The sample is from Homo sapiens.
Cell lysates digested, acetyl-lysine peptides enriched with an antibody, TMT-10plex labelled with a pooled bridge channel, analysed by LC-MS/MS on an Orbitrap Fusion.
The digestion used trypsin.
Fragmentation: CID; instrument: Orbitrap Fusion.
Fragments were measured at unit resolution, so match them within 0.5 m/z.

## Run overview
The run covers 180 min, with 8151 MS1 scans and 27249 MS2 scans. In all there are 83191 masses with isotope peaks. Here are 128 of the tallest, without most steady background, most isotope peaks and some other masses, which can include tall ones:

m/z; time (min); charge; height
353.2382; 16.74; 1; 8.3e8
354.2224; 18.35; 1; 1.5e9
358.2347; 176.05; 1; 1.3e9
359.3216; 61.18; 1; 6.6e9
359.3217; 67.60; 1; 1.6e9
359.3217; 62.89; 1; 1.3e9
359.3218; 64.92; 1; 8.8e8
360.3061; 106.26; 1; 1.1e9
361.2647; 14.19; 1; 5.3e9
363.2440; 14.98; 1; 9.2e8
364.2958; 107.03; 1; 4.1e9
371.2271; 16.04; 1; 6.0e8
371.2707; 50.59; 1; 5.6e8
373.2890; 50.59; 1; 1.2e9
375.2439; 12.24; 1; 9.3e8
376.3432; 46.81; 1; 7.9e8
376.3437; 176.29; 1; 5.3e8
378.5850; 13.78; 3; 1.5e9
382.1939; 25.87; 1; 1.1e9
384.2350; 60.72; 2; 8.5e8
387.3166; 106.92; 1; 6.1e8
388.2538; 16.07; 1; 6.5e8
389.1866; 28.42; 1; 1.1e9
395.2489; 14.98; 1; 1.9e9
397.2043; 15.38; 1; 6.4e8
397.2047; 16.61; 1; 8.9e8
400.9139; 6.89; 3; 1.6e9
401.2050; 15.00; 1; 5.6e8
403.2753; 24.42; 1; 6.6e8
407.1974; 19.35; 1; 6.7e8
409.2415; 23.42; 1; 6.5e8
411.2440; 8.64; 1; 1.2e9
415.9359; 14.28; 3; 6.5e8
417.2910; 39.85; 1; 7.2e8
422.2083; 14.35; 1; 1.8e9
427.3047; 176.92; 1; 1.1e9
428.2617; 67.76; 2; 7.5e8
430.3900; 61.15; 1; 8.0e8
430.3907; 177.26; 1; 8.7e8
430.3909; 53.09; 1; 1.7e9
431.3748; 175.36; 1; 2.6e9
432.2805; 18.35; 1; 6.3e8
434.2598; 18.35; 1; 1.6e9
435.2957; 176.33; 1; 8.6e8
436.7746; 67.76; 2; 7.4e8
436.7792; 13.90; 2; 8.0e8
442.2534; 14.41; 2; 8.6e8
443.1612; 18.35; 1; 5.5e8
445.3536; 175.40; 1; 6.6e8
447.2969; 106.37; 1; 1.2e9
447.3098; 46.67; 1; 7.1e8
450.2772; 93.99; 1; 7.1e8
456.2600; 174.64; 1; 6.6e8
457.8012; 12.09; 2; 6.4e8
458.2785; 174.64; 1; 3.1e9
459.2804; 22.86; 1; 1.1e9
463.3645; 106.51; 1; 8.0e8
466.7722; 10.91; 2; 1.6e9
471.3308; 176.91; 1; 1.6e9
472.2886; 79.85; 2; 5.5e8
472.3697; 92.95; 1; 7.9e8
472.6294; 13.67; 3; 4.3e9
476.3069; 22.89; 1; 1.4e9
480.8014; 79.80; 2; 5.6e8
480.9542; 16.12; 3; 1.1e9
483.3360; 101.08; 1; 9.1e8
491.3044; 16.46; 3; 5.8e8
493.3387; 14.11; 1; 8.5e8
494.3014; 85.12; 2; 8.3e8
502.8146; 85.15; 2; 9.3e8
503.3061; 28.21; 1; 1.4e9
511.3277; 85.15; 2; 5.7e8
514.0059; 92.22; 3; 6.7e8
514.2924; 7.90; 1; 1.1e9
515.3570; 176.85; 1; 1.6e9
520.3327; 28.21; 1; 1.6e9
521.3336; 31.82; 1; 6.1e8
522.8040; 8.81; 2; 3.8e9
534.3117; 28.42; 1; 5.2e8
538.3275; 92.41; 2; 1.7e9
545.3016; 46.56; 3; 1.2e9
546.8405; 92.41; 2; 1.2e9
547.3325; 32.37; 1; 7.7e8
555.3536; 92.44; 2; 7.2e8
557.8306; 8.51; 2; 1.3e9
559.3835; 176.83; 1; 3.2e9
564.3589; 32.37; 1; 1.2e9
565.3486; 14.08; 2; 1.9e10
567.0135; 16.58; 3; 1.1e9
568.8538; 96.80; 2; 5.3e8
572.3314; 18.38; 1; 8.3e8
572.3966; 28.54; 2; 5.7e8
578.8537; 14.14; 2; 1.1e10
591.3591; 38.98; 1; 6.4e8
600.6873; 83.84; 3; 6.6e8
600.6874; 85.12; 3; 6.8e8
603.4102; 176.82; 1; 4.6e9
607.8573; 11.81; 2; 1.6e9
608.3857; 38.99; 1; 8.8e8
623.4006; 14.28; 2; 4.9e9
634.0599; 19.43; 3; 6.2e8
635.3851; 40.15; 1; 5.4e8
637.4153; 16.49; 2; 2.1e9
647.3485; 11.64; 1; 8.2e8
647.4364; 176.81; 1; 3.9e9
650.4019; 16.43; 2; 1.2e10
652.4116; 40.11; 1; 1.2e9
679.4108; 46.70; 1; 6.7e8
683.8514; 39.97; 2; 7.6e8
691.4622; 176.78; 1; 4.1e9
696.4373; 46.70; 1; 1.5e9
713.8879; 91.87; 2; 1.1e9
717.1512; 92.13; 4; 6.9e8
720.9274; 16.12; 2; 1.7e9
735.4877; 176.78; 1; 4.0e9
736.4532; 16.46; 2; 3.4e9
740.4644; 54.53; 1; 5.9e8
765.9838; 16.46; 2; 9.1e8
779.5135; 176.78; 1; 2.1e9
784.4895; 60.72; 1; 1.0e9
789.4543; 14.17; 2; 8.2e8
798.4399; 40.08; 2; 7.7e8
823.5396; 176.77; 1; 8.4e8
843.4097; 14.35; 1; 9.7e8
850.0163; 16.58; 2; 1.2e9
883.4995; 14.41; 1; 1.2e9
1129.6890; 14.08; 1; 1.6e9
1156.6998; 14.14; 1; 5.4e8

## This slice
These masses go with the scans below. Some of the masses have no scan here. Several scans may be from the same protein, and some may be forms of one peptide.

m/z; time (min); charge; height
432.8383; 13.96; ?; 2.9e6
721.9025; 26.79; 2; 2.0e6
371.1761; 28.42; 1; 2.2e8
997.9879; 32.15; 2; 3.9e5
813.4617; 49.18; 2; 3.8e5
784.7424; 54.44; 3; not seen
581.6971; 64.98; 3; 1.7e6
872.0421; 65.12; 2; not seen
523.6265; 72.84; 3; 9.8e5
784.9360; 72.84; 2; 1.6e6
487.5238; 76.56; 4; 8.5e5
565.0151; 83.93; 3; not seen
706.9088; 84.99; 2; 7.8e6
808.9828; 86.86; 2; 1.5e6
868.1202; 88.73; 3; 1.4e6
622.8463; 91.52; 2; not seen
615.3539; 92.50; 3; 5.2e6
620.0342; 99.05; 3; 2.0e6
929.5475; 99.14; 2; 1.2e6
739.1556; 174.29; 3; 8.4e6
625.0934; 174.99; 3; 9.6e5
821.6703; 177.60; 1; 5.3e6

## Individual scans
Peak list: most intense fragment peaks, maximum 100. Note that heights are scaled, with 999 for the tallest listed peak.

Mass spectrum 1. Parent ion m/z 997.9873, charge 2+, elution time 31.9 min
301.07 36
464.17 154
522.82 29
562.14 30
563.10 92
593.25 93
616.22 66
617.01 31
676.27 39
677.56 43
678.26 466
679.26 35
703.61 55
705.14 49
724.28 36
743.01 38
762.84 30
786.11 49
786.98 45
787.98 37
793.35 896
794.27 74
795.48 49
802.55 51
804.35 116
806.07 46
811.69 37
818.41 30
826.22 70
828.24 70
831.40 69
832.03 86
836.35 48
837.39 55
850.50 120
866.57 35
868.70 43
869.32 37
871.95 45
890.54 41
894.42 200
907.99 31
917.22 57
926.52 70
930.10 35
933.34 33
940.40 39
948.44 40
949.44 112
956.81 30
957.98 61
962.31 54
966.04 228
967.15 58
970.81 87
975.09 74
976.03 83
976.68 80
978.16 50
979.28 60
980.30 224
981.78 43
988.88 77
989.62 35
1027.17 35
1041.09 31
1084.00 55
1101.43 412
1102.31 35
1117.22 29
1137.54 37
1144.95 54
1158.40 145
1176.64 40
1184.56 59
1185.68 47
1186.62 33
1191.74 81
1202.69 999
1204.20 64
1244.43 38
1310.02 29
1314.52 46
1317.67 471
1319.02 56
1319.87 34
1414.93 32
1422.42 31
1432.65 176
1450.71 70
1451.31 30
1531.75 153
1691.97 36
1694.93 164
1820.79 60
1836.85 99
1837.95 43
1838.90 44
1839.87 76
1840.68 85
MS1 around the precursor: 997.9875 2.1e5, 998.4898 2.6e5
Possible peptides: {"(tmt)-AYVDDTPAEQMK(ac)AER": "99%"}
Source protein: Bifunctional glutamate/proline--tRNA ligase (EPRS1, P07814)
Explained peaks: b1 at 301.07; b2 at 464.17; b3 at 563.10; y5 at 676.27; b4 at 678.26; b4 iso1 at 679.26; b5 at 793.35; b5 iso1 at 794.27; y6 at 804.35; a6 at 866.57; b6 at 894.42; y7 at 933.34; y9 at 1101.43; y9 iso1 at 1102.31; y10-H2O at 1184.56; b9 at 1191.74; y10 at 1202.69; y11 at 1317.67; y12 at 1432.65; b11 at 1450.71; y13 at 1531.75; b13 at 1691.97; y14 at 1694.93; b14 at 1820.79

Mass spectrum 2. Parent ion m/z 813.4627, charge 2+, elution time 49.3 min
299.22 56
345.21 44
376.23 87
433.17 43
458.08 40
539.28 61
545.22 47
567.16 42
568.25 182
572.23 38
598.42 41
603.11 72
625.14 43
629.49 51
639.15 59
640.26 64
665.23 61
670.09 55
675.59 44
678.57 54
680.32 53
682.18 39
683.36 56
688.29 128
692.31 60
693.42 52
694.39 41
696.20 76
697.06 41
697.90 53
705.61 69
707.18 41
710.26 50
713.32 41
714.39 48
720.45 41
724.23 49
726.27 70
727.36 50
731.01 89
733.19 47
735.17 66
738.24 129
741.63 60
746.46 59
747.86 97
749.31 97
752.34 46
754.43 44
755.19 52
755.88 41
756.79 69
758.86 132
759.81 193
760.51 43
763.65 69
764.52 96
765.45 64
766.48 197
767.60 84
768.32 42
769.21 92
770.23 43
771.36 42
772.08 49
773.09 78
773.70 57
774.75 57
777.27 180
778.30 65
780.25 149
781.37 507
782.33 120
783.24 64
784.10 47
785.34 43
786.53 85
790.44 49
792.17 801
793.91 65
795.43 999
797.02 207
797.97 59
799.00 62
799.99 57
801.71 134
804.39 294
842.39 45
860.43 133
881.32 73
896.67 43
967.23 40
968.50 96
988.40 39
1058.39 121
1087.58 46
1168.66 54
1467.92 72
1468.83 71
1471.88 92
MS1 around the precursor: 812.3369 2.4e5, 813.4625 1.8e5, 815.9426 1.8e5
Possible peptides: {"(tmt)-DISLSDYK(ac)GK(tmt)": "90%"}
Source protein: Peroxiredoxin-1 (PRDX1, Q06830)
Explained peaks: b1 at 345.21; y1 at 376.23; y2 at 433.17; b3 at 545.22; b4-H2O at 640.26; y4-NH3 at 749.31; y4 at 766.48; y4 iso1 at 767.60; precursor-H2O++ at 804.39; b6-H2O at 842.39; b6 at 860.43; y6 at 968.50; y8 at 1168.66

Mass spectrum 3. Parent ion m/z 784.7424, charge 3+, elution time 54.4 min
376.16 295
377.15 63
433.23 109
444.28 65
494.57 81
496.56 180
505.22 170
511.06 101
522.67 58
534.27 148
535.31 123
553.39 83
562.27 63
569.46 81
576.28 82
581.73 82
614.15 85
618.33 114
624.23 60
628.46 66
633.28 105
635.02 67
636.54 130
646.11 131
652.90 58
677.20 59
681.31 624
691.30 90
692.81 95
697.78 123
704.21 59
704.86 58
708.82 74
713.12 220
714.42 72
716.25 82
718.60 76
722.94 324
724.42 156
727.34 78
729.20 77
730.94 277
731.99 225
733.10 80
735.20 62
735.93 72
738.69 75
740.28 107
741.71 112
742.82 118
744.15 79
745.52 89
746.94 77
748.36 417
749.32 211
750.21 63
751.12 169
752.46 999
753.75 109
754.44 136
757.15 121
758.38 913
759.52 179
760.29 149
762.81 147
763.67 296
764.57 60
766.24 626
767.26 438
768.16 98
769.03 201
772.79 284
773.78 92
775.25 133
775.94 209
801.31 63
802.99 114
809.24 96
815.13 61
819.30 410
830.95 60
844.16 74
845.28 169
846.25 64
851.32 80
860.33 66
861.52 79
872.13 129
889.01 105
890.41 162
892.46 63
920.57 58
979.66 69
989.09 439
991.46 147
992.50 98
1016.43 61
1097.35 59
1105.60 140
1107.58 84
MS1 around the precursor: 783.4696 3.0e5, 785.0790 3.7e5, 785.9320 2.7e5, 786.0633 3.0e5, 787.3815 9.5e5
Possible peptides: {"(tmt)-DSSVGK(ac)M(ox)IGQATAADQEK(tmt)": "99%"}
Source protein: Protein AF1q (MLLT11, Q13015)
Explained peaks: y1 at 376.16; y1 iso1 at 377.15; y2 at 505.22; b8++ at 553.39; b9++ at 581.73; b4 at 618.33; y10++ at 624.23; y3 at 633.28; b11++ or y11++ at 681.31; b12-H2O++ at 722.94; y4 at 748.36; y4 iso1 at 749.32; y12++ at 754.44; b13-H2O++ at 758.38; y5-H2O at 801.31; b14++ at 802.99; y5 at 819.30; b6 at 845.28; b6 iso1 at 846.25; b15++ at 860.33; y6 at 890.41; b17++ at 989.09; y7 at 991.46; y7 iso1 at 992.50

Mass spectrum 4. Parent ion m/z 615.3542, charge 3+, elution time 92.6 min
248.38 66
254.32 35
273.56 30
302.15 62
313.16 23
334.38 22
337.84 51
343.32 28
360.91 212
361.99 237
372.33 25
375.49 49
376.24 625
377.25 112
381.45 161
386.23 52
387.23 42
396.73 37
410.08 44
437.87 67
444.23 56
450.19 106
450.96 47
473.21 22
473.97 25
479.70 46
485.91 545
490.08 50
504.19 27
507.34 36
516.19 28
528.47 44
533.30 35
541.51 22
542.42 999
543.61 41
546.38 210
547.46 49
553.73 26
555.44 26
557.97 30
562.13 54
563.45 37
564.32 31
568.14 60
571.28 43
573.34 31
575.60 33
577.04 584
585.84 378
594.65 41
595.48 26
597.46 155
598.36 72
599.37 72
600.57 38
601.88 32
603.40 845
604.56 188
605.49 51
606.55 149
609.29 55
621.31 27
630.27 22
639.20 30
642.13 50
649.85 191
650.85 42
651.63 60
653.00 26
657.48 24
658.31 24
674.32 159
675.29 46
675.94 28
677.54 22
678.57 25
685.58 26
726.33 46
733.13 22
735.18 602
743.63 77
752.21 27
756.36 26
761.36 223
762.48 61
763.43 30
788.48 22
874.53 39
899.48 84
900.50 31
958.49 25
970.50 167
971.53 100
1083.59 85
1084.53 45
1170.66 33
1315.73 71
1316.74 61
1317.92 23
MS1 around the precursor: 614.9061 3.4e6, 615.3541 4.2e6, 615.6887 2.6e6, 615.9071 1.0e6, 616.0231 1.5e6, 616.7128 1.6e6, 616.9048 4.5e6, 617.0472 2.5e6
Possible peptides: {"(tmt)-GFGFGGFAISAGK(ac)K(tmt)": "99%"}
Source protein: ATP-dependent RNA helicase DDX42 (DDX42, Q86XP3)
Explained peaks: y1 at 376.24; y1 iso1 at 377.25; y5++ at 381.45; b7++ at 450.19; b8++ at 485.91; b9++ at 542.42; y2 at 546.38; y2 iso1 at 547.46; b10-H2O++ at 577.04; b10++ at 585.84; y3 at 603.40; y3 iso1 at 604.56; b12++ at 649.85; y4 at 674.32; y4 iso1 at 675.29; b13++ at 735.18; y5 at 761.36; y5 iso1 at 762.48; y6 at 874.53; b7 at 899.48; b7 iso1 at 900.50; b8 at 970.50; b8 iso1 at 971.53; b9 at 1083.59; b9 iso1 at 1084.53; b10 at 1170.66

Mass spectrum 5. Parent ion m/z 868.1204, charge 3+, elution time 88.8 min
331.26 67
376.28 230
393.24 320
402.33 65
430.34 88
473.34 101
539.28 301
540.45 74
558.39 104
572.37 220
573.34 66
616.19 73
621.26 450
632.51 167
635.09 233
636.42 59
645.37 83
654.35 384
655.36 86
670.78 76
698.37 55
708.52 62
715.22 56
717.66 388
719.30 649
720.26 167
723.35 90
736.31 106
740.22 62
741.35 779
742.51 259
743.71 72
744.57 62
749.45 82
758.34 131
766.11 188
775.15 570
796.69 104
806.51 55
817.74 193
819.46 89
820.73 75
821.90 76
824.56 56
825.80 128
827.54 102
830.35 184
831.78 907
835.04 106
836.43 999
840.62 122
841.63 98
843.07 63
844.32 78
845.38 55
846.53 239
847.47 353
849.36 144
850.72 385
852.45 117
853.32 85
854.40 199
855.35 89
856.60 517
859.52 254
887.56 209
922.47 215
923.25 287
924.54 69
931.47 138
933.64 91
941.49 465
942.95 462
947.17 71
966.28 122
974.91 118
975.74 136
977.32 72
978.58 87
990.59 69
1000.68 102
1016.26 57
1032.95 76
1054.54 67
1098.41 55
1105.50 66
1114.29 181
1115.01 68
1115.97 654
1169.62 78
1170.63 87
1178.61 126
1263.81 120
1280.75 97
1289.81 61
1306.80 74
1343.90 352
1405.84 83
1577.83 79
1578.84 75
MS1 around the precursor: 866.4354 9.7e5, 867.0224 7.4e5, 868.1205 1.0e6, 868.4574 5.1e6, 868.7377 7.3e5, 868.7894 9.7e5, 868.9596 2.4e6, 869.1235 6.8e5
Possible peptides: {"(tmt)-ATAVM(ox)PDGQFK(ac)DISLSDYK(tmt)": "99%"}
Source protein: Peroxiredoxin-1 (PRDX1, Q06830)
Explained peaks: y1 at 376.28; b2 at 402.33; b3 at 473.34; y2 at 539.28; y2 iso1 at 540.45; b4 at 572.37; b4 iso1 at 573.34; b10++ at 632.51; y3-H2O at 636.42; y3 at 654.35; y3 iso1 at 655.36; b11-H2O++ at 708.52; b11++ at 717.66; b5 at 719.30; b5 iso1 at 720.26; y4-H2O at 723.35; y4 at 741.35; y4 iso1 at 742.51; b12-H2O++ at 766.11; b12++ at 775.15; y12-H2O++ at 827.54; b13++ at 831.78; y12++ at 836.43; y5 at 854.40; y5 iso1 at 855.35; b15-H2O++ at 922.47; y6-NH3 at 924.54; b7 or b15++ at 931.47; y14-H2O++ at 933.64; y6 at 941.49; y14++ at 942.95; b16++ at 974.91; y15++ at 1016.26; b17++ at 1032.95; y7 at 1054.54; b18++ at 1114.29; y8 at 1169.62

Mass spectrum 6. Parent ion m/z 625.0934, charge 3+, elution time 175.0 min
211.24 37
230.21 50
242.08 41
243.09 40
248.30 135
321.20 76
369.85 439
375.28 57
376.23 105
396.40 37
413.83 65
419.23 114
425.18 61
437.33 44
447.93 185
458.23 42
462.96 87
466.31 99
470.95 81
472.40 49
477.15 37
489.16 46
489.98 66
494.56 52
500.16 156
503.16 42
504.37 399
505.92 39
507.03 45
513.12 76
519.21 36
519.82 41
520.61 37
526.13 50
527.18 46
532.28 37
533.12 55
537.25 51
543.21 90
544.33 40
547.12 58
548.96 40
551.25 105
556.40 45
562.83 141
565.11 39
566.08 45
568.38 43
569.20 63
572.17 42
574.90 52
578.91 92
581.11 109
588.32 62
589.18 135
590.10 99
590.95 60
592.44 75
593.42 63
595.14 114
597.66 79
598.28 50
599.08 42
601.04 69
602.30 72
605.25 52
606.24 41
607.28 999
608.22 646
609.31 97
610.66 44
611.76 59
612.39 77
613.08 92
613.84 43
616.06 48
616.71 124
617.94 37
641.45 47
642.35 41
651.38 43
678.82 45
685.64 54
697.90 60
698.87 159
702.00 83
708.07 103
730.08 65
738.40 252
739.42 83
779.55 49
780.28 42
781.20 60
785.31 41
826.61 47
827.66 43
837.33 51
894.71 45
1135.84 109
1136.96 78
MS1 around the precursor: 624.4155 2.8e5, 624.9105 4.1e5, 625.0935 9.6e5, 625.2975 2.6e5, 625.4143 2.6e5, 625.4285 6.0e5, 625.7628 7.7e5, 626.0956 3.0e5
Possible peptides: {"(tmt)-VLLLLLLQPPPAK(tmt)": "90%"}
Source protein: 40-kDa huntingtin-associated protein (F8A1, P23610)
Explained peaks: y5++ at 369.85; y1 at 376.23; b6++ at 447.93; b7++ at 504.37; b9++ at 616.71; y4 at 641.45; y5 at 738.40; y5 iso1 at 739.42; b6 at 894.71; b8 at 1135.84; b8 iso1 at 1136.96

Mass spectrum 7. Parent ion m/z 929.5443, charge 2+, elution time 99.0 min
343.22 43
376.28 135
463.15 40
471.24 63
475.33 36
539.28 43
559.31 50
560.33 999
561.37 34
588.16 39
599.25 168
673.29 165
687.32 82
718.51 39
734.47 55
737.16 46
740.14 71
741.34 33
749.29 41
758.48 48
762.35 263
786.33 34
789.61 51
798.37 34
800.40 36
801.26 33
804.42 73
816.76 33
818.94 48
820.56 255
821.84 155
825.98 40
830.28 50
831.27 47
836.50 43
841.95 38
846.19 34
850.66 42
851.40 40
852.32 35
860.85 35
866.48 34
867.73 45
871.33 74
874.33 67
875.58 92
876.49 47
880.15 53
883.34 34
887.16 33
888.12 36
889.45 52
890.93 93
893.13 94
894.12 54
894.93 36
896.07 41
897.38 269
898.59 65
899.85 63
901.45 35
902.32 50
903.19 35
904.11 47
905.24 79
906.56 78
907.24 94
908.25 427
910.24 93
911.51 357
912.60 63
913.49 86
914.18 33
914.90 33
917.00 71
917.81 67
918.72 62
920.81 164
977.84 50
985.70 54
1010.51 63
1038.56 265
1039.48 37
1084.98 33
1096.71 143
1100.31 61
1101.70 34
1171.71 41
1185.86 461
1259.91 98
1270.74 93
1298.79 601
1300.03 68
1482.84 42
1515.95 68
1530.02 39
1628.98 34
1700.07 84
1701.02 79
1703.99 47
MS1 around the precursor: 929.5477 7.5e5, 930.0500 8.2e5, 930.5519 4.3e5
Possible peptides: {"(tmt)-LQQYYIFIPSK(tmt)": "99%"}
Source protein: Probable ATP-dependent RNA helicase DDX47 (DDX47, Q9H0S4)
Explained peaks: b1 at 343.22; y1 at 376.28; b2 at 471.24; y3 at 560.33; y3 iso1 at 561.37; b3 at 599.25; y4 at 673.29; a4 at 734.47; b4 at 762.35; y5 at 820.56; precursor-H2O++ at 920.81; b6 at 1038.56; b6 iso1 at 1039.48; y7 at 1096.71; b7 at 1185.86; y8 at 1259.91; a8 at 1270.74; b8 at 1298.79; b10 at 1482.84; y10 at 1515.95

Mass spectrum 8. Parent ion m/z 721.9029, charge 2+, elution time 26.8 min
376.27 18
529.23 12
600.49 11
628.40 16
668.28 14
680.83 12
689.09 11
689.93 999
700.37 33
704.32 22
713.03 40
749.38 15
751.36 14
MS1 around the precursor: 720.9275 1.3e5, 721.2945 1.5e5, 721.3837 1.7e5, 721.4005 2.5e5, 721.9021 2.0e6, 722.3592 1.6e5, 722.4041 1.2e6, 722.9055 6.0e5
Possible peptides: {"(tmt)-EK(ac)VM(ox)YEK(tmt)": "90%"}
Source protein: Tubulin-specific chaperone A (TBCA, O75347)
Explained peaks: precursor-H2O++ at 713.03

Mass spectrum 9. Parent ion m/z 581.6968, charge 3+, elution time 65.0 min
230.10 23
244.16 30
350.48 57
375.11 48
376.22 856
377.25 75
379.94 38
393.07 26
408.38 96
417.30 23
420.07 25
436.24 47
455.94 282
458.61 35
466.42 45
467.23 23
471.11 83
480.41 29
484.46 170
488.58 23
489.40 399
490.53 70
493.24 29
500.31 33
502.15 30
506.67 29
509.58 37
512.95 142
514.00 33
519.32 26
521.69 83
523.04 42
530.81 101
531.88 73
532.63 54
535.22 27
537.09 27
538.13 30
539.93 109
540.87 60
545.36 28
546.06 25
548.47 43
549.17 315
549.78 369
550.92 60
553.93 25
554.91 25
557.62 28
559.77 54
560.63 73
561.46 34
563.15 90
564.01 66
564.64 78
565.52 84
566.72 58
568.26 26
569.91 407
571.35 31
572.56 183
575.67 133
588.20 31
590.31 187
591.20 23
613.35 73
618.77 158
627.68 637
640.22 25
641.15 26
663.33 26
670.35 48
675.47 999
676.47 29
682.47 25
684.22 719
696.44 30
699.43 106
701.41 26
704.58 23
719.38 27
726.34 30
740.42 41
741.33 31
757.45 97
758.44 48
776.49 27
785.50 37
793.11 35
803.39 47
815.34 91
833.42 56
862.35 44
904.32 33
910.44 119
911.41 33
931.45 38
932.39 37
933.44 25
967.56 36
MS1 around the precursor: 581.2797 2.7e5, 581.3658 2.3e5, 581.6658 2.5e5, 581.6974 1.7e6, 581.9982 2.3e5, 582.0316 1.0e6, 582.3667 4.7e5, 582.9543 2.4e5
Possible peptides: {"(tmt)-AGLVIGK(ac)GGETIK(tmt)": "99%"}
Source protein: Far upstream element-binding protein 1 (FUBP1, Q96AE4) (or a close relative)
Explained peaks: y1 at 376.22; y1 iso1 at 377.25; y6-H2O++ at 408.38; b7++ at 455.94; b3 at 471.11; b8++ at 484.46; y2 at 489.40; y2 iso1 at 490.53; b9++ at 512.95; y8-H2O++ at 521.69; y8++ at 530.81; precursor-H2O+++ at 575.67; y3 at 590.31; y3 iso1 at 591.20; b11-H2O++ at 618.77; b11++ at 627.68; b12-H2O++ at 675.47; b12++ at 684.22; y4 at 719.38; b6 at 740.42; y5 at 776.49; y6-H2O at 815.34; y6 at 833.42; b7 at 910.44; b7 iso1 at 911.41; b8 at 967.56

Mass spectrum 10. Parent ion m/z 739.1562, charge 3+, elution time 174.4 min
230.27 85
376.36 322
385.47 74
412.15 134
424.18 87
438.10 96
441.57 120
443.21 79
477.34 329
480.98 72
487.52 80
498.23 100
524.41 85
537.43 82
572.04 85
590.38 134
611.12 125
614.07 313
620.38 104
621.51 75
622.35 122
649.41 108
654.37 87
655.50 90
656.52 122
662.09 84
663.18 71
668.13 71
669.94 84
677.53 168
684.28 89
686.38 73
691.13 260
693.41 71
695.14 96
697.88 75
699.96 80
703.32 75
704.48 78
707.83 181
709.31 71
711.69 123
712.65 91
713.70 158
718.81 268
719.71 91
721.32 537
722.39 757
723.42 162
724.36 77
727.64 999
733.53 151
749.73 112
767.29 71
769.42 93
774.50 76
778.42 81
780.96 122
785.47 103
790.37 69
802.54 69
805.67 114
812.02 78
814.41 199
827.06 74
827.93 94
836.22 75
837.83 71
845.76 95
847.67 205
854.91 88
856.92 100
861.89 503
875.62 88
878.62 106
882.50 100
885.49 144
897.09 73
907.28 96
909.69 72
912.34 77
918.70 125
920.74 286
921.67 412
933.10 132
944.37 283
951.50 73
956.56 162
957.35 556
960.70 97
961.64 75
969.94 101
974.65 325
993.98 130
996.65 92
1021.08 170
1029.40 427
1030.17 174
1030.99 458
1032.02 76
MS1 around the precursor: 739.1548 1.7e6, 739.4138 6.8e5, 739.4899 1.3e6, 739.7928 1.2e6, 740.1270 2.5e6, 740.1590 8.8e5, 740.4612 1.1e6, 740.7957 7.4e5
Possible peptides: {"(tmt)-VNVNLLIFLLNK(tmt)K(tmt)": "90%"}
Source protein: Ras GTPase-activating-like protein IQGAP1 (IQGAP1, P46940) (or a close relative)
Explained peaks: y1 at 376.36; b2 at 443.21; y4++ at 480.98; b7++ at 498.23; b3-H2O at 524.41; b8++ at 572.04; y6++ at 611.12; b4 at 656.52; y2 at 733.53; b5 at 769.42; y10++ at 837.83; y3 at 847.67; b6 at 882.50; b12++ at 920.74; y12++ at 944.37; y4 at 960.70; y4 iso1 at 961.64

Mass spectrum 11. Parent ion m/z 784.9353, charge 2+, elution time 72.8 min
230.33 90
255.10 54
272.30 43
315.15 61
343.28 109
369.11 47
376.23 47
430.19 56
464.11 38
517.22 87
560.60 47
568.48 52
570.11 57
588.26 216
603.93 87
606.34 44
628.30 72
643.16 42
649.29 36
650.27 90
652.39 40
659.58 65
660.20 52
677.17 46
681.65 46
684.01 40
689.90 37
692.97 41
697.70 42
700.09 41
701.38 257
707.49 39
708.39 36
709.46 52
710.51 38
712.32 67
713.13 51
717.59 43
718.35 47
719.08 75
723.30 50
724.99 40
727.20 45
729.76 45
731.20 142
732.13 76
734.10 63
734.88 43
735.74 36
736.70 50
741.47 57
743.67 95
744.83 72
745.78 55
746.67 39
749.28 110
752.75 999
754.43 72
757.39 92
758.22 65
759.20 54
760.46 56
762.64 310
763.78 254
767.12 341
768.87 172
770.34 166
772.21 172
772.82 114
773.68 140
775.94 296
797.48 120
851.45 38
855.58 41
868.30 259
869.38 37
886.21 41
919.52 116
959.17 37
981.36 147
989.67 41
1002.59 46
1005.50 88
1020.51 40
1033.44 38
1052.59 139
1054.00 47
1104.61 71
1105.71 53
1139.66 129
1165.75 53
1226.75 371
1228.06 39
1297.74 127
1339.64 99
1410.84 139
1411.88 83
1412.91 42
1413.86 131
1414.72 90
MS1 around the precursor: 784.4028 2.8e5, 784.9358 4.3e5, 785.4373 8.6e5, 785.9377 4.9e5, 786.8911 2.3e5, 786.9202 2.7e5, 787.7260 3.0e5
Possible peptides: {"(tmt)-LSSAIAFTYNPR": "99%"}
Source protein: Lipopolysaccharide-responsive and beige-like anchor protein (LRBA, P50851)
Explained peaks: y2-NH3 at 255.10; y2 at 272.30; a1 at 315.15; b1 at 343.28; b2 at 430.19; b3 at 517.22; b4 at 588.26; y5 at 650.27; b5 at 701.38; b6-H2O at 754.43; precursor-H2O++ at 775.94; y6 at 797.48; y7-NH3 at 851.45; y7 at 868.30; y7 iso1 at 869.38; b7 at 919.52; y8 at 981.36; b8-H2O at 1002.59; b8 at 1020.51; y9 at 1052.59; y10 at 1139.66; b9-H2O at 1165.75; y11 at 1226.75; b10 at 1297.74

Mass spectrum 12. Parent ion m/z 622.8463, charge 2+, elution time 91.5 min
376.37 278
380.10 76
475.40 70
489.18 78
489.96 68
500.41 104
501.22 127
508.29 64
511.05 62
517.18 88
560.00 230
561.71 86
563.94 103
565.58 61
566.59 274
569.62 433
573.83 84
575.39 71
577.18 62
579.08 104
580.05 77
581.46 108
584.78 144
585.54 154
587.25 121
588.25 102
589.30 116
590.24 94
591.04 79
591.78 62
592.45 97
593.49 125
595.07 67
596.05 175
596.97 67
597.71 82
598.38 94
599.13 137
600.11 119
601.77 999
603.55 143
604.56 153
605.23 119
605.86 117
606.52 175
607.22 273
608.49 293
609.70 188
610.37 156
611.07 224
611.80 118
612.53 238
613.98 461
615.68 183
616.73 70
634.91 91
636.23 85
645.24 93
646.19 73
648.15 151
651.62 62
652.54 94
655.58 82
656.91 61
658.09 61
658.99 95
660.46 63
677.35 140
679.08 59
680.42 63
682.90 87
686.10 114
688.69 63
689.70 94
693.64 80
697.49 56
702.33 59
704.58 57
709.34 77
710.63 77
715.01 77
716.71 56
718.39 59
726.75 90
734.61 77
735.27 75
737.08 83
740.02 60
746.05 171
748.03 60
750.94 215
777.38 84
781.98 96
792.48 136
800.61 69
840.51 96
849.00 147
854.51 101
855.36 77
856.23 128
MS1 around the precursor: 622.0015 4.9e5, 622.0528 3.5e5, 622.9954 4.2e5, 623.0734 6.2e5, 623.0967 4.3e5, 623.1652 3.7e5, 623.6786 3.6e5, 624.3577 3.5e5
Possible peptides: unidentified

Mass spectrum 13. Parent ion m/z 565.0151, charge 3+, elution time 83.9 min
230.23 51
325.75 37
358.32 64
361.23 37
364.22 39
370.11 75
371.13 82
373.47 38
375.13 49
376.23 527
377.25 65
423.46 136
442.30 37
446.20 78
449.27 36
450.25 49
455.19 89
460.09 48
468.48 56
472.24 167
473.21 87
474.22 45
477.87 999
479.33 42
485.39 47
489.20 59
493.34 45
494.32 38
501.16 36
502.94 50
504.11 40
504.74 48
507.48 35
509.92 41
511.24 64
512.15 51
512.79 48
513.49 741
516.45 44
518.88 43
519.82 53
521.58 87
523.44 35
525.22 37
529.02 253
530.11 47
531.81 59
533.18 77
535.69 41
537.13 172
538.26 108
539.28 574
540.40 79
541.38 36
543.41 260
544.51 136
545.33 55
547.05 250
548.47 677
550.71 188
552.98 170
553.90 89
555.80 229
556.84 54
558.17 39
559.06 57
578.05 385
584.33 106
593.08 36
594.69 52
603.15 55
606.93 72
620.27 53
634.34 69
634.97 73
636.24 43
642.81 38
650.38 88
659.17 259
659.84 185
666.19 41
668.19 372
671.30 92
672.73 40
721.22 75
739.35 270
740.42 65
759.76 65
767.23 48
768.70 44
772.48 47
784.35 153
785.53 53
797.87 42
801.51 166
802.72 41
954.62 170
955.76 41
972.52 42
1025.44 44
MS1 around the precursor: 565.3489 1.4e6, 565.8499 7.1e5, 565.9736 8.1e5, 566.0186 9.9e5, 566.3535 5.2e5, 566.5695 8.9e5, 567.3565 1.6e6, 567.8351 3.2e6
Possible peptides: {"(tmt)-QLLSLK(ac)AEYK(tmt)": "99%"}
Source protein: Bifunctional glutamate/proline--tRNA ligase (EPRS1, P07814)
Explained peaks: y1 at 376.23; y1 iso1 at 377.25; y5++ at 455.19; b6++ at 477.87; b7++ at 513.49; y2 at 539.28; y2 iso1 at 540.40; y7++ at 555.80; b8++ at 578.05; b3 at 584.33; b9-H2O++ or y3-H2O at 650.38; y3 or y9++ at 668.19; b4 at 671.30; y4 at 739.35; y4 iso1 at 740.42; b5 at 784.35; b5 iso1 at 785.53; b6 at 954.62; b6 iso1 at 955.76

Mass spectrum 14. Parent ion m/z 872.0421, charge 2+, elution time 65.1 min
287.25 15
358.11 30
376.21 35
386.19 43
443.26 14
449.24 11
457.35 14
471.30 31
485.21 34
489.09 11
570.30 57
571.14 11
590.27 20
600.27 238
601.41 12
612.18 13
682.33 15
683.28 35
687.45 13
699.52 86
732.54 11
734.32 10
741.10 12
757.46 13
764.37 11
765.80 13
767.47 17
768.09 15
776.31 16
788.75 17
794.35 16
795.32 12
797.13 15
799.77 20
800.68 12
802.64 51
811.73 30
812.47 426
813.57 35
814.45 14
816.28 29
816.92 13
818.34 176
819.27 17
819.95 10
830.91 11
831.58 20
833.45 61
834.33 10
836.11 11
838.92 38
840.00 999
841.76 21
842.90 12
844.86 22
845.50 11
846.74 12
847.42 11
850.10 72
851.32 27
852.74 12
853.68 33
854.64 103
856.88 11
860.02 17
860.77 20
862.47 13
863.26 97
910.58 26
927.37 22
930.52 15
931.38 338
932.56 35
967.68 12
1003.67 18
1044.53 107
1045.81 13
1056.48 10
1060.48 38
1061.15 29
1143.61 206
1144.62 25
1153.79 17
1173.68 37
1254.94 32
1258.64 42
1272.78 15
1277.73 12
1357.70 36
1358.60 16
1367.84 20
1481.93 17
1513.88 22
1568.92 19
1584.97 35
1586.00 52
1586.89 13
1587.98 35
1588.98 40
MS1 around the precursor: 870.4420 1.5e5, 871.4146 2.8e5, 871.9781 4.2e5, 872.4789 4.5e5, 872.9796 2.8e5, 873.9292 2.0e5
Same neutral mass as scan 9, in a different charge state and at about the same time. The peaks in common include that scan's b7, y1 and y6.
Possible peptides: {"(tmt)-AGLVIGK(ac)GGETIK(tmt)": "90%"}
Source protein: Far upstream element-binding protein 1 (FUBP1, Q96AE4) (or a close relative)
Explained peaks: b2 at 358.11; y1 at 376.21; b4 at 570.30; b4 iso1 at 571.14; b5 at 683.28; y6-NH3 at 816.28; y6 at 833.45; y6 iso1 at 834.33; precursor-H2O++ at 863.26; b7 at 910.58; y8 at 1060.48; y9 at 1173.68

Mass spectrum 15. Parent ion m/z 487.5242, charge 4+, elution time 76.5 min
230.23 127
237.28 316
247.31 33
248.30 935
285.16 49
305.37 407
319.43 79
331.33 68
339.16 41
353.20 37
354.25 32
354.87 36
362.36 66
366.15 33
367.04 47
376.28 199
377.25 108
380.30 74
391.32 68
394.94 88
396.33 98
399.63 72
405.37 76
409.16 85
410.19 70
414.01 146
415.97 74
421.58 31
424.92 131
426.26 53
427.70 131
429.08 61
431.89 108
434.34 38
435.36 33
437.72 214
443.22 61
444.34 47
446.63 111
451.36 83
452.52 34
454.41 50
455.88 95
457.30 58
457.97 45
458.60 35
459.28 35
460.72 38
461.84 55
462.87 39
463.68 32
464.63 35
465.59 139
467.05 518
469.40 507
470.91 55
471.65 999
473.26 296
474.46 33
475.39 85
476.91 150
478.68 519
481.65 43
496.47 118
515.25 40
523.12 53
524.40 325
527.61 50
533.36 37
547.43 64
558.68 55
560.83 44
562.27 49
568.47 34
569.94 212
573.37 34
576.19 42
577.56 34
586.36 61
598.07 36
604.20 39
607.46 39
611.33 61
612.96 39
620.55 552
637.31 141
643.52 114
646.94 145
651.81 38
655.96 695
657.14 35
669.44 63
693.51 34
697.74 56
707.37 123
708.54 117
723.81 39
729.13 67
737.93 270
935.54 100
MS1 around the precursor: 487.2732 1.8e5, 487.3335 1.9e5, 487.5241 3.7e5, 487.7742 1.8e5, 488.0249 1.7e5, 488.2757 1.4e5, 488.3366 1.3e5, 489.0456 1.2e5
Possible peptides: {"(tmt)-M(ox)FIATFHFPHPK(tmt)": "99%"}
Source protein: Torsin-3A (TOR3A, Q9H497)
Explained peaks: y2++ at 237.28; y1 at 376.28; y8+++ at 414.01; y5++ at 427.70; y9+++ at 437.72; y2 at 473.26; y10+++ at 475.39; b6++ at 478.68; y6++ at 496.47; y11+++ or b2 at 524.40; y7++ at 569.94; y8++ at 620.55; b3 at 637.31; y9-H2O++ at 646.94; y9++ at 655.96; y4 at 707.37; b10++ at 737.93

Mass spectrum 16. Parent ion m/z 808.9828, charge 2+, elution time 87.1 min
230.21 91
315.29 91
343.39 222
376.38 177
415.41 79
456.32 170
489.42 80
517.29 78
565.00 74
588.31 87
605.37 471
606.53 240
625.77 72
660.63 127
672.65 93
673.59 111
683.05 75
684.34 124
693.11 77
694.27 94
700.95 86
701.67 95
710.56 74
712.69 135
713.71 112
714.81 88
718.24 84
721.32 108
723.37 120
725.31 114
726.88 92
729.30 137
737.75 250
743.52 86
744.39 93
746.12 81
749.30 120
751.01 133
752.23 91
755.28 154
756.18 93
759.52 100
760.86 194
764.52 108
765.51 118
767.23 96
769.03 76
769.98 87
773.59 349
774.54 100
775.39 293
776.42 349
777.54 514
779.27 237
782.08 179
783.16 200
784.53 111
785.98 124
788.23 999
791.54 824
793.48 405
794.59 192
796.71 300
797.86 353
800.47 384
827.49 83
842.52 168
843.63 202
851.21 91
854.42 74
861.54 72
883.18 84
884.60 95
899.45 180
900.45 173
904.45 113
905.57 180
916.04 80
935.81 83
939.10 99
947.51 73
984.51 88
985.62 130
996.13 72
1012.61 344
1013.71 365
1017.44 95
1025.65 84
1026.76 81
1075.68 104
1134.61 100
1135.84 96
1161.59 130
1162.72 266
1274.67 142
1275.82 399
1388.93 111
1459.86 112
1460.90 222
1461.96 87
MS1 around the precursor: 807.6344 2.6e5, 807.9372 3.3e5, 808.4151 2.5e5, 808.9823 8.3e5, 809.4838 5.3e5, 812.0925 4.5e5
Possible peptides: {"(tmt)-IISK(ac)EGIPGLYR": "90%"}
Source protein: Mitochondrial adenyl nucleotide antiporter SLC25A24 (SLC25A24, Q6NUK1)
Explained peaks: a1 at 315.29; b1 at 343.39; b2 at 456.32; y5-NH3 at 588.31; y5 at 605.37; y5 iso1 at 606.53; y6 at 718.24; y7 at 775.39; precursor-H2O++ at 800.47; b5 at 842.52; b6 at 899.45; y8 at 904.45; b7 at 1012.61; y10 at 1161.59; y11 at 1274.67

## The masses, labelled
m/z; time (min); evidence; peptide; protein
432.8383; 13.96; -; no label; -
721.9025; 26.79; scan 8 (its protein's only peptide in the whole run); (tmt)-EK(ac)VM(ox)YEK(tmt); TBCA (rests on one peptide)
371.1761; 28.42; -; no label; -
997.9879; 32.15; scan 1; (tmt)-AYVDDTPAEQMK(ac)AER; EPRS1
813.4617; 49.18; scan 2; (tmt)-DISLSDYK(ac)GK(tmt); PRDX1
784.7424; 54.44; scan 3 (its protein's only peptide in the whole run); (tmt)-DSSVGK(ac)M(ox)IGQATAADQEK(tmt); MLLT11 (rests on one peptide)
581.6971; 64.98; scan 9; (tmt)-AGLVIGK(ac)GGETIK(tmt); FUBP1 (or a close relative)
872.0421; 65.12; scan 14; (tmt)-AGLVIGK(ac)GGETIK(tmt); FUBP1 (or a close relative)
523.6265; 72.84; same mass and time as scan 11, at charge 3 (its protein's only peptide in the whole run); (tmt)-LSSAIAFTYNPR; LRBA (rests on one peptide)
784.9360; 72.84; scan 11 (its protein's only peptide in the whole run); (tmt)-LSSAIAFTYNPR; LRBA (rests on one peptide)
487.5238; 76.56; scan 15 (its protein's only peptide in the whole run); (tmt)-M(ox)FIATFHFPHPK(tmt); TOR3A (rests on one peptide)
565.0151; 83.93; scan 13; (tmt)-QLLSLK(ac)AEYK(tmt); EPRS1
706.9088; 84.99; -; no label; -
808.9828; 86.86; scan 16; (tmt)-IISK(ac)EGIPGLYR; SLC25A24
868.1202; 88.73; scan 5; (tmt)-ATAVM(ox)PDGQFK(ac)DISLSDYK(tmt); PRDX1
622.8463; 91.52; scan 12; no label; -
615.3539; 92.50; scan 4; (tmt)-GFGFGGFAISAGK(ac)K(tmt); DDX42
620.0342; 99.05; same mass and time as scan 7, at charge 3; (tmt)-LQQYYIFIPSK(tmt); DDX47
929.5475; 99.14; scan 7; (tmt)-LQQYYIFIPSK(tmt); DDX47
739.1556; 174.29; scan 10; (tmt)-VNVNLLIFLLNK(tmt)K(tmt); IQGAP1 (or a close relative)
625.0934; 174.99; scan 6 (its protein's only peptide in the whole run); (tmt)-VLLLLLLQPPPAK(tmt); F8A1 (rests on one peptide)
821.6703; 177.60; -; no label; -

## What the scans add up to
- Scans 1 and 13: 2 peptides of Bifunctional glutamate/proline--tRNA ligase (EPRS1, P07814). These scans cover residues 289-303 and 783-792 of its 1512 residues.
- Scans 2 and 5: 2 peptides of Peroxiredoxin-1 (PRDX1, Q06830). These scans cover residues 17-37 of its 199 residues.